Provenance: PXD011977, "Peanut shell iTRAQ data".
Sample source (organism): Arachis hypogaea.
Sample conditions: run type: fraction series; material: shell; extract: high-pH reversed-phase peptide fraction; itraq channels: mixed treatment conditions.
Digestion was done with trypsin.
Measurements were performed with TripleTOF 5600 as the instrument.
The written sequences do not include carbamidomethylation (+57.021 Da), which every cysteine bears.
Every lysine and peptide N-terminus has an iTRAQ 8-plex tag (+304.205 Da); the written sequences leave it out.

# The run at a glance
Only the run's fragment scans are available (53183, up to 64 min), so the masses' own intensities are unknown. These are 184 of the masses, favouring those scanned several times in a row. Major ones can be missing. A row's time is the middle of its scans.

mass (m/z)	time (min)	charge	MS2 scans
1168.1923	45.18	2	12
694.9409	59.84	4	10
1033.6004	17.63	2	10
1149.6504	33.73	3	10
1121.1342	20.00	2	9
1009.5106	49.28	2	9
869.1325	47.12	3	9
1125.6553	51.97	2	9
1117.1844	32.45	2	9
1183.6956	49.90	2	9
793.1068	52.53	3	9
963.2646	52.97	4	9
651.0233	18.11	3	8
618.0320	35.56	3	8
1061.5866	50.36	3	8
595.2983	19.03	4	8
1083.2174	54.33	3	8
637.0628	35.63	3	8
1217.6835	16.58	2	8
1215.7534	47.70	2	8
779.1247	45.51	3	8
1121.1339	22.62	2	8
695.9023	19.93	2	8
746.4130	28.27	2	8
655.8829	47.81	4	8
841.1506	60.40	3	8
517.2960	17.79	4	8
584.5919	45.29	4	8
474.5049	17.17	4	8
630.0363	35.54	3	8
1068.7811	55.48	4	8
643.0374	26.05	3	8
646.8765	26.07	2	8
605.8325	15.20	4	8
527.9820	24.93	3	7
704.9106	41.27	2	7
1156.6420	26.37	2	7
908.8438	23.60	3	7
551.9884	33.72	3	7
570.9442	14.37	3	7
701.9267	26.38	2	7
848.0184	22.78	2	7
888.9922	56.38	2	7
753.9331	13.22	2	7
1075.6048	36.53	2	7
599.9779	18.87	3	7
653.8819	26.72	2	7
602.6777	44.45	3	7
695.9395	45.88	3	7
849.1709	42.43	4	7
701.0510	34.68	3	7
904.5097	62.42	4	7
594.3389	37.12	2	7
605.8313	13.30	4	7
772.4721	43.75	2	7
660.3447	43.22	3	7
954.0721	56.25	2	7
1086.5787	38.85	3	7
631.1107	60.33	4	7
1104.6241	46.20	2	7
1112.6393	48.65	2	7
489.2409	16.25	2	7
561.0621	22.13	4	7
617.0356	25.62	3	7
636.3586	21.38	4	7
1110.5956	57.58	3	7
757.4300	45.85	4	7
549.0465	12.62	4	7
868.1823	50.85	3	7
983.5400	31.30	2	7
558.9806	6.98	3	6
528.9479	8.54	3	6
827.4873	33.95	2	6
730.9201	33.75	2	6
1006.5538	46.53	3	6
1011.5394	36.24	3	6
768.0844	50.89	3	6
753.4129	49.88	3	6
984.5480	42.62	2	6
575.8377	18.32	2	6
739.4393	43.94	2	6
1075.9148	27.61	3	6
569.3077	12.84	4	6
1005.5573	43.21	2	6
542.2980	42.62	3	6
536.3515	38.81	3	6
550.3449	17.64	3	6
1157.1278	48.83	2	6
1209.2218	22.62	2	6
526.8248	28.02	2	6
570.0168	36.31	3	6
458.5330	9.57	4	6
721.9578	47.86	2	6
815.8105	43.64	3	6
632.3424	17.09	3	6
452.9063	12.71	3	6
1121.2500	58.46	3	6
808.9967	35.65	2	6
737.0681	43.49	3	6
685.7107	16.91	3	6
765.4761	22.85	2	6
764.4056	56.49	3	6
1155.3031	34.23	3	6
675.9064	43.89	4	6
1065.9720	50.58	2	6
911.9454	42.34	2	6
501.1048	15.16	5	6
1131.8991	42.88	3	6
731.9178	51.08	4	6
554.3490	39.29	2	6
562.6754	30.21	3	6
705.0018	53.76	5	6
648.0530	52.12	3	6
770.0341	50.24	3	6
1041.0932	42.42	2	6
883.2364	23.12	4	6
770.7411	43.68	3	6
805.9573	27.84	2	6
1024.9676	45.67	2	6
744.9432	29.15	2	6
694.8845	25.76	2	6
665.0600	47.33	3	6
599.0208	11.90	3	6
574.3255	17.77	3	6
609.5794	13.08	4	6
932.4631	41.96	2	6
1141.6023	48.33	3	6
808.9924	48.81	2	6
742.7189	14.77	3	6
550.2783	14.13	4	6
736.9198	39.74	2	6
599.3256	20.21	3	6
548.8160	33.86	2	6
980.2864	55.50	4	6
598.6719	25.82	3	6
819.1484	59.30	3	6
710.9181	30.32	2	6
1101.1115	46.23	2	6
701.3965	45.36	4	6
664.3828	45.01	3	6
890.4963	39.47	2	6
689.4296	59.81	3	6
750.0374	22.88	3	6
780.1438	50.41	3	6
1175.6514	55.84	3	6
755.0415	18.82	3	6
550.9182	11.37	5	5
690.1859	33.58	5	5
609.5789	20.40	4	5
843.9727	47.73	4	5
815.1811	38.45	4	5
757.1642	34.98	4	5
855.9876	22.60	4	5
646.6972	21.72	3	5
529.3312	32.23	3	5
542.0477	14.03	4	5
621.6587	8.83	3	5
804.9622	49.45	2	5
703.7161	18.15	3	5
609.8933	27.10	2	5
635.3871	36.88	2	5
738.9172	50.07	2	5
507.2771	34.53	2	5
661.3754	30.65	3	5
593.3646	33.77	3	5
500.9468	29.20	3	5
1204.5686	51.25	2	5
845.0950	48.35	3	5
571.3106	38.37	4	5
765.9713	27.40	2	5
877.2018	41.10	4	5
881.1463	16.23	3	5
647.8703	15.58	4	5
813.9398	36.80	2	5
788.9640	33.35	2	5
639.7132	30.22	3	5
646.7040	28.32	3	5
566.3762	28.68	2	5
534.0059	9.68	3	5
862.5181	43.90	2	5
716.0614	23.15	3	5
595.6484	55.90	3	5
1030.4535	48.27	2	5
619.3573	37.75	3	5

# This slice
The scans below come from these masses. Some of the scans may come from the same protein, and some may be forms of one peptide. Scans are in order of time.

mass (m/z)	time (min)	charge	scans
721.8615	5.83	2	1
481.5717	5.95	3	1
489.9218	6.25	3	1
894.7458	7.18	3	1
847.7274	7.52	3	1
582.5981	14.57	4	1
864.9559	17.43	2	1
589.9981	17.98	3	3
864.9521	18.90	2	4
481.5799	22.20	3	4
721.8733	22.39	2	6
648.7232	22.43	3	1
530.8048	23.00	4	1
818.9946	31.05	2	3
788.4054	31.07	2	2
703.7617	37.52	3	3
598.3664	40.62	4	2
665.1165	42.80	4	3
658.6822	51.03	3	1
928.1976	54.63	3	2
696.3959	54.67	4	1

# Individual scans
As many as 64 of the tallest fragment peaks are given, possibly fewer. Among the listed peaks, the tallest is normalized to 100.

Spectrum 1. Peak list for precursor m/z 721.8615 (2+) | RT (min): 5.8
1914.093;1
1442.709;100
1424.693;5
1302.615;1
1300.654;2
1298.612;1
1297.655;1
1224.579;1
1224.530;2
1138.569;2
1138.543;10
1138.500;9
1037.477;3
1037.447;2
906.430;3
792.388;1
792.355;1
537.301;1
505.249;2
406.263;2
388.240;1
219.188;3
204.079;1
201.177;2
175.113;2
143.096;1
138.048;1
Candidates:
- TMNASECVAR (prob. 90%)
From: Uncharacterized protein (Ahy_A07g037359, A0A445CIH8)
Ion assignments: 406.263 = b1, 505.249 = y4, 537.301 = b2, 792.355 = y7, 792.388 = b5-NH3, 1037.447 = y9

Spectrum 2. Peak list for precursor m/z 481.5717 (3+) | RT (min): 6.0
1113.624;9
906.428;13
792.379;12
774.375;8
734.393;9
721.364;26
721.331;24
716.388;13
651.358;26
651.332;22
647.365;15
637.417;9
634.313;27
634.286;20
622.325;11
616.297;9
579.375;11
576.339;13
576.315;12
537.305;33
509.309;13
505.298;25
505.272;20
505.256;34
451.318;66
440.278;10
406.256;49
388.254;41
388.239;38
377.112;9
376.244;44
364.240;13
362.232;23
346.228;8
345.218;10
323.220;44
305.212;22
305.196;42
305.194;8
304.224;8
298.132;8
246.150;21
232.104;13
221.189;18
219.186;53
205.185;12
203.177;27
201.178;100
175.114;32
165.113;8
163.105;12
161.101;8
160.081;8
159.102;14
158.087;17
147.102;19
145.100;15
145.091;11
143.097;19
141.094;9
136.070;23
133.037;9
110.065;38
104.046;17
Same neutral mass as scan 1, in a different charge state and at about the same time. Shared peaks include that scan's b1, b2 and y4.
Candidates:
- TMNASECVAR (prob. 99%)
From: Uncharacterized protein (Ahy_A07g037359, A0A445CIH8)
Ion assignments: 305.212 = tag ion, 345.218 = y3, 406.256 = b1, 505.256 = y4, 509.309 = a2, 537.305 = b2, 616.297 = y5-H2O, 634.286 = y5, 634.313 = b3-NH3, 651.332 = b3, 721.331 = y6, 792.379 = y7

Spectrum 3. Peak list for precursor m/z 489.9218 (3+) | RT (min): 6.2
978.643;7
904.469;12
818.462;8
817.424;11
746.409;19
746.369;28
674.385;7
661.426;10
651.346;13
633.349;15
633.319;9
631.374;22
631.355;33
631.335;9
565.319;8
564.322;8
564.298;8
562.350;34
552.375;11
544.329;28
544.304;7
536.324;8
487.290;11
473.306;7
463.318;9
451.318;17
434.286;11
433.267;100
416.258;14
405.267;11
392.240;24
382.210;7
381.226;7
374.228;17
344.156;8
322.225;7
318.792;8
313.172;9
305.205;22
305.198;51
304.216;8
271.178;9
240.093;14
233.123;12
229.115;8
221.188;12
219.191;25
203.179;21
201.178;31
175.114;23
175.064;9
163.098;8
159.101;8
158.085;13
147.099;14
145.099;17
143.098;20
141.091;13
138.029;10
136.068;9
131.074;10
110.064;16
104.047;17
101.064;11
Candidates:
- QMSADSGAQIR (prob. 99%)
From: K Homology domain-containing protein (Ahy_A08g038666, A0A445BU01)
Ion assignments: 271.178 = y2-NH3, 344.156 = SGAQ internal, 416.258 = y3, 433.267 = b1, 487.290 = y4, 536.324 = a2, 544.329 = y5, 564.322 = b2, 631.355 = y6, 651.346 = b3, 746.369 = y7, 817.424 = y8

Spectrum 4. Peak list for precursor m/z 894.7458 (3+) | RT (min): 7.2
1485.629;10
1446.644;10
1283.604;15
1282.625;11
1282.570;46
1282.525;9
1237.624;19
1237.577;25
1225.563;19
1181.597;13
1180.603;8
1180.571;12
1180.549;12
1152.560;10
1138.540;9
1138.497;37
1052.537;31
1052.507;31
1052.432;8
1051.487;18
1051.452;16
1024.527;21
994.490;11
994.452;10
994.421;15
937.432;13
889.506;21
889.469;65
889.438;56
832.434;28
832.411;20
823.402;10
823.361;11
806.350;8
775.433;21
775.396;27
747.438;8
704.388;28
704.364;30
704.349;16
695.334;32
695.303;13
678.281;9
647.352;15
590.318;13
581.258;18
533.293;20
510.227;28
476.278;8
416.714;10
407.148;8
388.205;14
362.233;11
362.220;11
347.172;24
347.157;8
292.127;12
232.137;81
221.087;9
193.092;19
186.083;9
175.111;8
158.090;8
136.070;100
Candidates:
- GGGGGGGAGGYQGYGSSGGNQNAYDGR (prob. 99%)
From: RRM domain-containing protein (Ahy_A09g043050, A0A445BHD0)
Ion assignments: 158.090 = y1-NH3, 232.137 = y2, 292.127 = YQ internal, 347.172 = y3, 362.233 = b1, 476.278 = b3, 510.227 = y4, 533.293 = b4, 581.258 = y5, 590.318 = b5, 647.352 = b6, 678.281 = y6-NH3, 695.303 = y6, 704.364 = b7, 775.396 = b8, 806.350 = y7-NH3, 823.361 = y7, 832.411 = b9, 889.438 = b10, 994.421 = y9, 1051.452 = y10, 1052.507 = b11, 1138.497 = y11, 1152.560 = a12, 1180.571 = b12, 1237.577 = b13, 1282.525 = y13

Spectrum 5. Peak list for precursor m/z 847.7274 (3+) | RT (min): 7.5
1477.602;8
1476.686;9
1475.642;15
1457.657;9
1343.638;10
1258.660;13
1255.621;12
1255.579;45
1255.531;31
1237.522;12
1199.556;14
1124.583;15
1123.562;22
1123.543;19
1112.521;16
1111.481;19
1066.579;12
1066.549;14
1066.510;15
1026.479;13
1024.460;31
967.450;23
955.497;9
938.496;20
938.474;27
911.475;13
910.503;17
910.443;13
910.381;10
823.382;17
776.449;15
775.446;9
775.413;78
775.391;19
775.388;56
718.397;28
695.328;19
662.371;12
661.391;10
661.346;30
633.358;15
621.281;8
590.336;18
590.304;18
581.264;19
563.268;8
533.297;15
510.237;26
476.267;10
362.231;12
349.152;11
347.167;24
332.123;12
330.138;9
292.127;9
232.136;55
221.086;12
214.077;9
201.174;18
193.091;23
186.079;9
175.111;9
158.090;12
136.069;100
Candidates:
- GGGGGAGGYQGYGSSGGSQNAYDGR (prob. 99%)
From: a variant or close relative of RRM domain-containing protein (Ahy_A09g043050, A0A445BHD0)
Ion assignments: 158.090 = y1-NH3, 330.138 = y3-NH3, 347.167 = y3, 349.152 = GYQ internal, 362.231 = b1, 510.237 = y4, 533.297 = b4, 563.268 = y5-H2O, 581.264 = y5, 633.358 = a6, 661.346 = b6, 775.391 = b8, 823.382 = y7, 938.474 = b9, 1024.460 = y10, 1066.510 = b10, 1111.481 = y11, 1123.543 = b11, 1237.522 = y13-H2O, 1255.531 = y13, 1343.638 = b13, 1475.642 = y15

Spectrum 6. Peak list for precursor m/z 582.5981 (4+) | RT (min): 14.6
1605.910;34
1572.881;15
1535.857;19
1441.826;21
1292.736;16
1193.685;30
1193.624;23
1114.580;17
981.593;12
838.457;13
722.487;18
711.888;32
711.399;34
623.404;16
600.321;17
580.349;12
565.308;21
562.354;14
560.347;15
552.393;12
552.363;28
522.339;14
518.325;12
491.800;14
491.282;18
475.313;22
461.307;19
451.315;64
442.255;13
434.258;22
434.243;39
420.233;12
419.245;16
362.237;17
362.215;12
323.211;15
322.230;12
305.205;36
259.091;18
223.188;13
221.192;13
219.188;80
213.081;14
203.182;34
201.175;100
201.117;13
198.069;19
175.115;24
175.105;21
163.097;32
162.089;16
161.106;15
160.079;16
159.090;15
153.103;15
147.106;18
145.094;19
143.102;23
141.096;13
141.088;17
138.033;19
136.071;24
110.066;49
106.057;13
Candidates:
- EKDPDVEIAVATK (prob. 99%)
From: NADP-dependent oxidoreductase domain-containing protein (Ahy_A04g021549, A0A445DKU5)
Ion assignments: 434.258 = b1, 451.315 = y1, 518.325 = y7^2+, 552.363 = y2, 623.404 = y3, 711.399 = b7^2+, 722.487 = y4, 981.593 = b3, 1193.685 = b5, 1292.736 = b6, 1605.910 = b9

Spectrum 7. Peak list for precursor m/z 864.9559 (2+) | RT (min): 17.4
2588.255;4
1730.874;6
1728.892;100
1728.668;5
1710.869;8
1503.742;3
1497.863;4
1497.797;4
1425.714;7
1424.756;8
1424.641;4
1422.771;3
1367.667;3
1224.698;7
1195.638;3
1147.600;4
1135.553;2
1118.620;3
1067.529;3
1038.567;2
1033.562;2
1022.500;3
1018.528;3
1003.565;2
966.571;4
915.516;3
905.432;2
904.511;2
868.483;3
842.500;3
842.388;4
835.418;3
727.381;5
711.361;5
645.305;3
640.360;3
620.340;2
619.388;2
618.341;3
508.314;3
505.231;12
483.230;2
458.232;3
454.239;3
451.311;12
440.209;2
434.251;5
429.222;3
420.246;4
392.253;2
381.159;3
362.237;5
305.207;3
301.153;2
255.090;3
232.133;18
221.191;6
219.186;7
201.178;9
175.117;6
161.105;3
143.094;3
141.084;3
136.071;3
Candidates:
- GGYEITIADASDGR (prob. 90%)
From: Cytochrome f (petA, A0A191UJ85)
Ion assignments: 175.117 = y1, 362.237 = b1, 505.231 = y5, 711.361 = b4, 905.432 = y9, 1018.528 = y10, 1038.567 = b7, 1367.667 = y13

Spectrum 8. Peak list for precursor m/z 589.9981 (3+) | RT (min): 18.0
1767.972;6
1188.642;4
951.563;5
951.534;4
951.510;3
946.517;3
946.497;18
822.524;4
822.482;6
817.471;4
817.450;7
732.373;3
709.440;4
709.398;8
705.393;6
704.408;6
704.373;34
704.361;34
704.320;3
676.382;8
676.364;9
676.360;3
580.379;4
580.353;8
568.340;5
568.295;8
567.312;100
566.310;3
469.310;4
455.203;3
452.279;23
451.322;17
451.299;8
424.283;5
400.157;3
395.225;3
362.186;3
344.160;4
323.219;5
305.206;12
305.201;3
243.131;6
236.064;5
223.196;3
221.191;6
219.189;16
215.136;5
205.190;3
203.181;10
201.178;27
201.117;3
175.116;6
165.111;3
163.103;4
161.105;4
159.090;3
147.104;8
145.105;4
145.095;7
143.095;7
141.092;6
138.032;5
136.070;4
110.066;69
Candidates:
- FDHIELEEK (prob. 99%)
From: Uncharacterized protein (Ahy_A07g037359, A0A445CIH8)
Ion assignments: 424.283 = a1, 451.322 = y1, 452.279 = b1, 567.312 = b2, 580.353 = y2, 676.364 = a3, 704.373 = b3, 709.398 = y3, 817.450 = b4, 822.482 = y4, 946.497 = b5, 951.534 = y5, 1188.642 = b7, 1767.972 = prec

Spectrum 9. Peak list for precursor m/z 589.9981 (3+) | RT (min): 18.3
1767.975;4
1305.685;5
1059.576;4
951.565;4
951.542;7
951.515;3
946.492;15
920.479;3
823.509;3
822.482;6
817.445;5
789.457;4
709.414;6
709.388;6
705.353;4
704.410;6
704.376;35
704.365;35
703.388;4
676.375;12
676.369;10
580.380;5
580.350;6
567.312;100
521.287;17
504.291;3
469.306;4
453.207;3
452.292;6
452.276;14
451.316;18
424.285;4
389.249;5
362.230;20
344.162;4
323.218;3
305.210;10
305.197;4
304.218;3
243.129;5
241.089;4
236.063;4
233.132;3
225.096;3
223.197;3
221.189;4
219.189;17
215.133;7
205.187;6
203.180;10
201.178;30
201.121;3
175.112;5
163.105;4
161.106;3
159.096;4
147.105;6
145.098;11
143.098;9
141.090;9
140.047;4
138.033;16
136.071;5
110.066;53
Same precursor as scan 8 and at about the same time. The peaks in common include scan 8's b3, b4, b5, y1, y2, y3, y4 and y5.
Candidates:
- FDHIELEEK (prob. 99%)
From: Uncharacterized protein (Ahy_A07g037359, A0A445CIH8)
Ion assignments: 305.210 = tag ion, 424.285 = a1, 451.316 = y1, 452.276 = b1, 521.287 = b6-H2O^2+, 567.312 = b2, 580.350 = y2, 676.375 = a3, 704.365 = b3, 709.414 = y3, 789.457 = a4, 817.445 = b4, 822.482 = y4, 946.492 = b5, 951.542 = y5, 1059.576 = b6, 1767.975 = prec

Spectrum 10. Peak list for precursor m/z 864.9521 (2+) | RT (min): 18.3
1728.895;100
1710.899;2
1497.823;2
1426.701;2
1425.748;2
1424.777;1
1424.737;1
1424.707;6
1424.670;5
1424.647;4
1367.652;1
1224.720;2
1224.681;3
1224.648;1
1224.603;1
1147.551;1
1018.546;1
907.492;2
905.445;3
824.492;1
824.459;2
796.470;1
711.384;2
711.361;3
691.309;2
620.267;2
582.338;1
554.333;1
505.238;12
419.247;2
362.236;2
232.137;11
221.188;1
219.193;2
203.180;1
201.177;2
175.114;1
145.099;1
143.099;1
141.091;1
The same precursor as scan 7. The peaks in common include scan 7's b1, b4, y5, y9 and y13.
Candidates:
- GGYEITIADASDGR (prob. 99%)
From: Cytochrome f (petA, A0A191UJ85)
Ion assignments: 232.137 = y2, 362.236 = b1, 505.238 = y5, 554.333 = a3, 620.267 = y6, 691.309 = y7, 711.361 = b4, 824.459 = b5, 905.445 = y9, 907.492 = b6-H2O, 1147.551 = y11, 1224.648 = b9, 1367.652 = y13

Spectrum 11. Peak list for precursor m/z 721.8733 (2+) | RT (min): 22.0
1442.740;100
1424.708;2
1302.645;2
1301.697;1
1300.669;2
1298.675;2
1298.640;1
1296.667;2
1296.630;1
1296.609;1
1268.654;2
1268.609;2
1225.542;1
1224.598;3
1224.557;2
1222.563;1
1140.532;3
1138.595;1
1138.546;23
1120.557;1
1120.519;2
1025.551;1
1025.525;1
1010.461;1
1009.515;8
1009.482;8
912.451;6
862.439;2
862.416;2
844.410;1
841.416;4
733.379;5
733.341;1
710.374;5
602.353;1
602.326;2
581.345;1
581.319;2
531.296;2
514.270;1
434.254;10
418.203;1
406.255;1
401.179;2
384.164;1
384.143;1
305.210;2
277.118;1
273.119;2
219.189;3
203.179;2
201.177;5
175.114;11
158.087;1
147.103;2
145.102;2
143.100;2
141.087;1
Candidates:
- EFEMALQDR (prob. 99%)
From: Uncharacterized protein (Ahy_A07g037359, A0A445CIH8)
Ion assignments: 273.119 = y2-NH3, 401.179 = y3-NH3, 406.255 = a1, 418.203 = y3, 434.254 = b1, 514.270 = y4-NH3, 531.296 = y4, 581.319 = b2, 602.326 = y5, 710.374 = b3, 733.379 = y6, 841.416 = b4, 844.410 = y7-H2O, 862.416 = y7, 912.451 = b5, 1009.482 = y8, 1025.525 = b6, 1268.609 = b8, 1442.740 = prec

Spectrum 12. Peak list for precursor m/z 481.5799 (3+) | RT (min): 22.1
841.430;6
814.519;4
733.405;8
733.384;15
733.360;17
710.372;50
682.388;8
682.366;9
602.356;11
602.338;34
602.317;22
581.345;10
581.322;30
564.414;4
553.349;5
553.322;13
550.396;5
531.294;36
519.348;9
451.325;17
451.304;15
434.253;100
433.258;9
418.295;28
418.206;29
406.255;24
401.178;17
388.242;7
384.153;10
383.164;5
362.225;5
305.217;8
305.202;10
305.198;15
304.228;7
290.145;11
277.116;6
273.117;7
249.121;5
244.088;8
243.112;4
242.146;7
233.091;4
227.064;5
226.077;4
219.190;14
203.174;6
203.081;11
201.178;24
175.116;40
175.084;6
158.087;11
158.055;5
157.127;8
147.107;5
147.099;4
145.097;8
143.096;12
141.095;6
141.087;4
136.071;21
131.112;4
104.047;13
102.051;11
The same neutral mass as scan 11, at another charge and at about the same time. The peaks in common include scan 11's b1, b2, b3, y3, y4 and y5.
Candidates:
- EFEMALQDR (prob. 99%)
From: Uncharacterized protein (Ahy_A07g037359, A0A445CIH8)
Ion assignments: 175.116 = y1, 249.121 = FE-CO internal, 273.117 = y2-NH3, 277.116 = FE internal, 290.145 = y2, 401.178 = y3-NH3, 406.255 = a1, 418.206 = y3, 434.253 = b1, 531.294 = y4, 553.322 = a2, 581.322 = b2, 602.317 = y5, 682.366 = a3, 710.372 = b3, 733.360 = y6

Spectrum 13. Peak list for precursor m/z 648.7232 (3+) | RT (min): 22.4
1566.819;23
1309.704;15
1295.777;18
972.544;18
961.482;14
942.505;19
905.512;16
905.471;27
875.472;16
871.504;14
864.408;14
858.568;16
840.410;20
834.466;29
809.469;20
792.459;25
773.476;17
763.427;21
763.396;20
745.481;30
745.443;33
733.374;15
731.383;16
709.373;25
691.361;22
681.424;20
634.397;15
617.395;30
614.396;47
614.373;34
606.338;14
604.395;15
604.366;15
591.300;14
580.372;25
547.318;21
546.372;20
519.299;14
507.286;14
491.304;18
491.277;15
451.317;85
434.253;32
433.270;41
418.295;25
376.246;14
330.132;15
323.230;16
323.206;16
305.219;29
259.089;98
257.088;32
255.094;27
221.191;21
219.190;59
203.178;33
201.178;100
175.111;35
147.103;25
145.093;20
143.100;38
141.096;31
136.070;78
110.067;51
Candidates:
- QLAQLGSATGVYK (prob. 90%)
From: GOLD domain-containing protein (Ahy_B02g058010, A0A445ADL0)
Ion assignments: 433.270 = b1, 451.317 = y1, 614.373 = y2, 617.395 = b3, 745.443 = b4, 871.504 = y5

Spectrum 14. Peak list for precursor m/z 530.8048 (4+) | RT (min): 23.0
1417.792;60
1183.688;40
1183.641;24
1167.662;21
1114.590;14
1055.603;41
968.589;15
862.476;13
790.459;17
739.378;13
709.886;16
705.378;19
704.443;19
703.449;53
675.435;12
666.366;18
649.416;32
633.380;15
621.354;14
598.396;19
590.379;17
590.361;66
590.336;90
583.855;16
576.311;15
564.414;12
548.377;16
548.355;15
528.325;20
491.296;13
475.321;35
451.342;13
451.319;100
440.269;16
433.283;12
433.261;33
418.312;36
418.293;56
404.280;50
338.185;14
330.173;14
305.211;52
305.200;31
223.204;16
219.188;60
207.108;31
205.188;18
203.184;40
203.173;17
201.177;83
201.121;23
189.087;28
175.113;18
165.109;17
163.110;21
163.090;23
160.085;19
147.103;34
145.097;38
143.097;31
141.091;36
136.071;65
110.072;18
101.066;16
Candidates:
- LGN(+0.98)LSFQSYRPTK (prob. 98%)
From: Cytochrome f (petA, A0A191UJ85)
Ion assignments: 305.211 = tag ion, 418.293 = b1, 451.319 = y1, 475.321 = b2, 590.336 = b3, 649.416 = y3, 790.459 = b5, 968.589 = y5, 1055.603 = y6, 1183.688 = y7, 1417.792 = y9

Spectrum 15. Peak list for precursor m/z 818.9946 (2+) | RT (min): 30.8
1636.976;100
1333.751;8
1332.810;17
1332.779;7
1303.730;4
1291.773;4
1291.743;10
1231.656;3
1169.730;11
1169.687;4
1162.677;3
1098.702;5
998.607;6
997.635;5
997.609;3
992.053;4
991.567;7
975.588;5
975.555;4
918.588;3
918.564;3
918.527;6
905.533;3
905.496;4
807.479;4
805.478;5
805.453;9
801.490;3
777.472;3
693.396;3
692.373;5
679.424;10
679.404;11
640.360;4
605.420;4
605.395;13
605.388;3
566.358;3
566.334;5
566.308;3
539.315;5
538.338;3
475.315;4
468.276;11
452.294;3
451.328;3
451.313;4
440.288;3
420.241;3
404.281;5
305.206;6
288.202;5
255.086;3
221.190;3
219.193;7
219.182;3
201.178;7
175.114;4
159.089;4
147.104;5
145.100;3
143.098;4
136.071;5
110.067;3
Candidates:
- YATPVLLSAEIR (prob. 90%)
From: Uncharacterized protein (Ahy_A07g037359, A0A445CIH8)
Ion assignments: 288.202 = y2, 440.288 = a1, 468.276 = b1, 539.315 = b2, 640.360 = b3, 801.490 = y7, 997.609 = y9, 1169.687 = y11

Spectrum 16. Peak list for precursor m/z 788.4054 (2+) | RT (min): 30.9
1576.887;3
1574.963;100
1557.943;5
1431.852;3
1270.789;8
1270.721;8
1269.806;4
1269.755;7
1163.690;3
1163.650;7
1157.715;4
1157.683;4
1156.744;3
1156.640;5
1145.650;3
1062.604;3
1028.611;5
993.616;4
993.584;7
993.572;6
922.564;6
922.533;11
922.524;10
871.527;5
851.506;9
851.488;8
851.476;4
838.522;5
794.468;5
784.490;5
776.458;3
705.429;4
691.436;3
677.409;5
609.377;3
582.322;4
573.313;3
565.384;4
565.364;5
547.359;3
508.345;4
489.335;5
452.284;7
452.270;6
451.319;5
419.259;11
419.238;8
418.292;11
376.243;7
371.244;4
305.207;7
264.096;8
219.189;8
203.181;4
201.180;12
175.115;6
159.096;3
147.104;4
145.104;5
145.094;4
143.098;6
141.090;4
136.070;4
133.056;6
Candidates:
- FIGTAGAASTMMN (prob. 99%)
From: Uncharacterized protein (Ahy_A07g037359, A0A445CIH8)
Ion assignments: 264.096 = y2, 452.284 = b1, 547.359 = b2-H2O, 565.364 = b2, 705.429 = b4-H2O, 776.458 = b5-H2O, 794.468 = b5, 851.488 = b6, 922.533 = b7, 993.572 = b8, 1062.604 = b9-H2O, 1163.650 = b10-H2O

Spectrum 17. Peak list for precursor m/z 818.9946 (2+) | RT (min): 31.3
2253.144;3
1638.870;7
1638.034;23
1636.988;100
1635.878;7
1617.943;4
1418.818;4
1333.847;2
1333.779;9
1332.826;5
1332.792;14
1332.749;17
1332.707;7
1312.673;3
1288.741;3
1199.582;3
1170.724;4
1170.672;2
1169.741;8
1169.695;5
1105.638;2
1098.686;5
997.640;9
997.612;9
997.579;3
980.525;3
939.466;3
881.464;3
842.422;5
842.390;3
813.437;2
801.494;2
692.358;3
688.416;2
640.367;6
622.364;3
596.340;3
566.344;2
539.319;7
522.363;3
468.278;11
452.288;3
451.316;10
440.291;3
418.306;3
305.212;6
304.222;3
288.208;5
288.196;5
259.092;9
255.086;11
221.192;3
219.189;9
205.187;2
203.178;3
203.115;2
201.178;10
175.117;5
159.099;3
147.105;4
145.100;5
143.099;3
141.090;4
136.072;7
The same precursor as scan 15. The peaks in common include scan 15's b1, b2, b3, y2, y7, y9 and y11.
Candidates:
- YATPVLLSAEIR (prob. 90%)
From: Uncharacterized protein (Ahy_A07g037359, A0A445CIH8)
Ion assignments: 175.117 = y1, 288.208 = y2, 440.291 = a1, 468.278 = b1, 539.319 = b2, 622.364 = b3-H2O, 640.367 = b3, 688.416 = y6, 801.494 = y7, 997.612 = y9, 1169.695 = y11

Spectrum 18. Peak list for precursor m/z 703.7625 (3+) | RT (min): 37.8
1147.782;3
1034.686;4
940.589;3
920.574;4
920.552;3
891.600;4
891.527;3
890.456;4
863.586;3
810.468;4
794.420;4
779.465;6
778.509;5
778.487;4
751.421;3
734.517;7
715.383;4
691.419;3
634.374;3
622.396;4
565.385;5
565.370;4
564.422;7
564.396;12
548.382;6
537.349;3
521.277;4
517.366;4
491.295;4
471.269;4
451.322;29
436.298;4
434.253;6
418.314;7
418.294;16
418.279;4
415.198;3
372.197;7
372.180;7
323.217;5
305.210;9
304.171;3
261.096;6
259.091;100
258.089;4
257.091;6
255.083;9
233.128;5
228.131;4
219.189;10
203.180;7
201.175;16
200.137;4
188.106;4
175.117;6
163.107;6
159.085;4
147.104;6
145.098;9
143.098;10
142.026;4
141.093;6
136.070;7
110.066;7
Candidates:
- IFVGGLPPTLTEEK (prob. 90%)
From: RRM domain-containing protein (Ahy_A09g043050, A0A445BHD0)
Ion assignments: 418.294 = b1, 451.322 = y1, 565.370 = b2, 778.487 = b5

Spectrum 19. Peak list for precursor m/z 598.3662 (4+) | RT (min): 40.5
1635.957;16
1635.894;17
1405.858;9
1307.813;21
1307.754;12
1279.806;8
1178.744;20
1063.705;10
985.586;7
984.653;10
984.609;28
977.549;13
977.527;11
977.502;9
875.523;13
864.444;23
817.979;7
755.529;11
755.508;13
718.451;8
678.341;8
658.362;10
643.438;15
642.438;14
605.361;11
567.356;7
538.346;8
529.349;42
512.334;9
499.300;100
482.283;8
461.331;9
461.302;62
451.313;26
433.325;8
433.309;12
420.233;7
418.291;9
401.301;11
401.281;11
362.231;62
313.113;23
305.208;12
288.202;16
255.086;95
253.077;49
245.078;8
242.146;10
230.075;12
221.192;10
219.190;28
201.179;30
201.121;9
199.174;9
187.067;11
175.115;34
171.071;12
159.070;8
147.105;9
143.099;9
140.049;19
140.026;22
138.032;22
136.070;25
Candidates:
- GVIGKDEVGGDLLQLIR (prob. 99%)
From: Ornithine cyclodeaminase (Ahy_A09g046137, A0A445BNY0)
Ion assignments: 230.075 = GGD internal, 288.202 = y2, 362.231 = b1, 401.281 = y3, 433.309 = a2, 461.302 = b2, 529.349 = y4, 642.438 = y5, 755.508 = y6, 1063.705 = b5, 1178.744 = b6, 1307.754 = b7, 1635.894 = b11

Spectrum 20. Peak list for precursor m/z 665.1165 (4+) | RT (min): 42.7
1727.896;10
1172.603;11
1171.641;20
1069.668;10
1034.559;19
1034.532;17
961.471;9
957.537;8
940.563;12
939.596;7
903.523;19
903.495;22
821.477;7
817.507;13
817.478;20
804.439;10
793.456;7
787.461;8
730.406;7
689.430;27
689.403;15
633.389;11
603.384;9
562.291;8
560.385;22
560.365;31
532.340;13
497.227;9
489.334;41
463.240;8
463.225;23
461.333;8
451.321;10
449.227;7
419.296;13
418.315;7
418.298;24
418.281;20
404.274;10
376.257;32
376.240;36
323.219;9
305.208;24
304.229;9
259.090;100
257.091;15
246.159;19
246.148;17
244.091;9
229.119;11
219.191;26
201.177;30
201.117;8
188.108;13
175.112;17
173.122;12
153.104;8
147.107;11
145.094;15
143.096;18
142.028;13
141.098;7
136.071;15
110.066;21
Candidates:
- ALAEAGLTVENIHMVEIVGSGSR (prob. 90%)
From: Uncharacterized protein (Ahy_A07g037359, A0A445CIH8)
Ion assignments: 376.257 = b1, 461.333 = a2, 463.225 = y5, 489.334 = b2, 560.365 = b3, 562.291 = y6, 689.403 = b4, 817.478 = b6, 903.495 = y9, 1034.532 = y10, 1727.896 = y16

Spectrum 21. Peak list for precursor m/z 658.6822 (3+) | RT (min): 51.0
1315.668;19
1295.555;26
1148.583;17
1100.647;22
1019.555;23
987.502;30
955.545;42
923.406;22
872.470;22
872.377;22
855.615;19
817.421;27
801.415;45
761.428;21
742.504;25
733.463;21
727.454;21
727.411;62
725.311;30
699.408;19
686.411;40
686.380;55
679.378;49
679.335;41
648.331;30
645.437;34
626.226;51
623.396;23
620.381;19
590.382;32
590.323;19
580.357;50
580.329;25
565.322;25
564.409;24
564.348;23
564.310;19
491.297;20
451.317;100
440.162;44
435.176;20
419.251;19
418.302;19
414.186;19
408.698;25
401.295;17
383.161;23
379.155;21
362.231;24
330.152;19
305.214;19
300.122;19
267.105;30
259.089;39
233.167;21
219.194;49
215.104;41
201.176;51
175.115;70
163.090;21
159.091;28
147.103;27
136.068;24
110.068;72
Candidates:
- GFAFVEFADPSVLDR (prob. 90%)
From: a variant or close relative of RRM domain-containing protein (Ahy_A09g043050, A0A445BHD0)
Ion assignments: 175.115 = y1, 362.231 = b1, 491.297 = b2-H2O, 580.329 = b3, 686.380 = y6, 699.408 = a4, 727.411 = b4, 801.415 = y7

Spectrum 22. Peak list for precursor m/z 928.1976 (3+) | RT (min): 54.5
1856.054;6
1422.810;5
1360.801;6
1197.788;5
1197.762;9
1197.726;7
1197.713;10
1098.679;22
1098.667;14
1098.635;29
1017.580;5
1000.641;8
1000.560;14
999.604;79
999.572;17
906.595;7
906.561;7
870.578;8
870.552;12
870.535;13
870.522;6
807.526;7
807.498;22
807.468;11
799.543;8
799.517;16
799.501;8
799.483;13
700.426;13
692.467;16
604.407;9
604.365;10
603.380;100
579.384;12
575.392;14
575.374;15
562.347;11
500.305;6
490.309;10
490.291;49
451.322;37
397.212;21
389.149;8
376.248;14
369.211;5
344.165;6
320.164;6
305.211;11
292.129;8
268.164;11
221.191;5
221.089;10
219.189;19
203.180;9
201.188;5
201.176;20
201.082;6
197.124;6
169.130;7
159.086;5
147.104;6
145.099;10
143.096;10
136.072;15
Candidates:
- ANIPVAEVVYGAMEQVDLQK (prob. 99%)
From: a variant or close relative of Uncharacterized protein (Ahy_A07g037359, A0A445CIH8)
Ion assignments: 292.129 = YGA internal, 320.164 = VYG internal, 376.248 = b1, 389.149 = MEQ internal, 397.212 = PVAE internal, 451.322 = y1, 490.291 = b2, 562.347 = y2-NH3, 575.374 = a3, 579.384 = y2, 603.380 = b3, 692.467 = y3, 700.426 = b4, 799.501 = b5, 807.498 = y4, 870.535 = b6, 906.561 = y5, 999.572 = b7, 1017.580 = y6-NH3, 1098.635 = b8, 1197.713 = b9, 1360.801 = b10

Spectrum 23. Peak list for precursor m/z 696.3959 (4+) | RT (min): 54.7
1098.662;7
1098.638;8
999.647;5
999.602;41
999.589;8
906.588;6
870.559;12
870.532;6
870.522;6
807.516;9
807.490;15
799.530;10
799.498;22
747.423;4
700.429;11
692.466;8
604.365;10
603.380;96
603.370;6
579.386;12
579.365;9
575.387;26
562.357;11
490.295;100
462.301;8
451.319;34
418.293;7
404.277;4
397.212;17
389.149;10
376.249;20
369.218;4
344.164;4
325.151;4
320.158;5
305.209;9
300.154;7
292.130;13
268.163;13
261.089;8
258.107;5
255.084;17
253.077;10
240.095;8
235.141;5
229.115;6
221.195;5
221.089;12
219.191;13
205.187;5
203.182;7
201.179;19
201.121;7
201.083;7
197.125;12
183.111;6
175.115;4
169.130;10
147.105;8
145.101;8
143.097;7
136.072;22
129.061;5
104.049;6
The same neutral mass as scan 22, in a different charge state and at about the same time. Recurring here: scan 22's b5, b6, b7, b8, y1, y2, y3 and y4.
Candidates:
- ANIPVAEVVYGAMEQVDLQK (prob. 99%)
From: a variant or close relative of Uncharacterized protein (Ahy_A07g037359, A0A445CIH8)
Ion assignments: 258.107 = EQ internal, 261.089 = ME internal, 292.130 = YGA internal, 300.154 = VAE internal, 376.249 = b1, 389.149 = MEQ internal, 451.319 = y1, 462.301 = a2, 490.295 = b2, 562.357 = y2-NH3, 575.387 = a3, 579.386 = y2, 603.380 = b3, 692.466 = y3, 700.429 = b4, 799.498 = b5, 807.490 = y4, 870.532 = b6, 999.589 = b7, 1098.638 = b8

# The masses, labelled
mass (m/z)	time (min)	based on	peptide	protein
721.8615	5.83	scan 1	TMNASECVAR	Uncharacterized protein (A0A445CIH8)
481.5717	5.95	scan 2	TMNASECVAR	Uncharacterized protein (A0A445CIH8)
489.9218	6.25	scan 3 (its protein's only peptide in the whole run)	QMSADSGAQIR	K Homology domain-containing protein (A0A445BU01) (rests on one peptide)
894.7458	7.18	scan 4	GGGGGGGAGGYQGYGSSGGNQNAYDGR	RRM domain-containing protein (A0A445BHD0)
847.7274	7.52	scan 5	GGGGGAGGYQGYGSSGGSQNAYDGR	a variant or close relative of RRM domain-containing protein (A0A445BHD0)
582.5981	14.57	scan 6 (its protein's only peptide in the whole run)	EKDPDVEIAVATK	NADP-dependent oxidoreductase domain-containing protein (A0A445DKU5) (rests on one peptide)
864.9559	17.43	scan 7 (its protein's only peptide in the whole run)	GGYEITIADASDGR	petA (rests on one peptide)
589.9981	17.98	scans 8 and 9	FDHIELEEK	Uncharacterized protein (A0A445CIH8)
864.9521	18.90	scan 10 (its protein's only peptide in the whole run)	GGYEITIADASDGR	petA (rests on one peptide)
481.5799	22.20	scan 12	EFEMALQDR	Uncharacterized protein (A0A445CIH8)
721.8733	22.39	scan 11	EFEMALQDR	Uncharacterized protein (A0A445CIH8)
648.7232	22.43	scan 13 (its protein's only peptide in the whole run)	QLAQLGSATGVYK	GOLD domain-containing protein (A0A445ADL0) (rests on one peptide)
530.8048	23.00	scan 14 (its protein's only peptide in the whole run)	LGN(+0.98)LSFQSYRPTK	petA (rests on one peptide)
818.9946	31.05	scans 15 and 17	YATPVLLSAEIR	Uncharacterized protein (A0A445CIH8)
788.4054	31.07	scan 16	FIGTAGAASTMMN	Uncharacterized protein (A0A445CIH8)
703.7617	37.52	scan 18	IFVGGLPPTLTEEK	RRM domain-containing protein (A0A445BHD0)
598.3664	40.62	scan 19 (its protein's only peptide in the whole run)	GVIGKDEVGGDLLQLIR	Ornithine cyclodeaminase (A0A445BNY0) (rests on one peptide)
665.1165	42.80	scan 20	ALAEAGLTVENIHMVEIVGSGSR	Uncharacterized protein (A0A445CIH8)
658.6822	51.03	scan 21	GFAFVEFADPSVLDR	a variant or close relative of RRM domain-containing protein (A0A445BHD0)
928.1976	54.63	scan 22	ANIPVAEVVYGAMEQVDLQK	a variant or close relative of Uncharacterized protein (A0A445CIH8)
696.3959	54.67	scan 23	ANIPVAEVVYGAMEQVDLQK	a variant or close relative of Uncharacterized protein (A0A445CIH8)

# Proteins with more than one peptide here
- Scans 1, 2, 8, 9, 11, 12, 15, 16, 17, 20, 22 and 23: 7 peptides of Uncharacterized protein (Ahy_A07g037359, A0A445CIH8) or of its close relatives.
- Scans 4, 5, 18 and 21: 4 peptides of RRM domain-containing protein (Ahy_A09g043050, A0A445BHD0) or of its close relatives.
- Scans 7, 10 and 14: 2 peptides of Cytochrome f (petA, A0A191UJ85). These scans cover residues 132-144 and 223-236 of its 320 residues.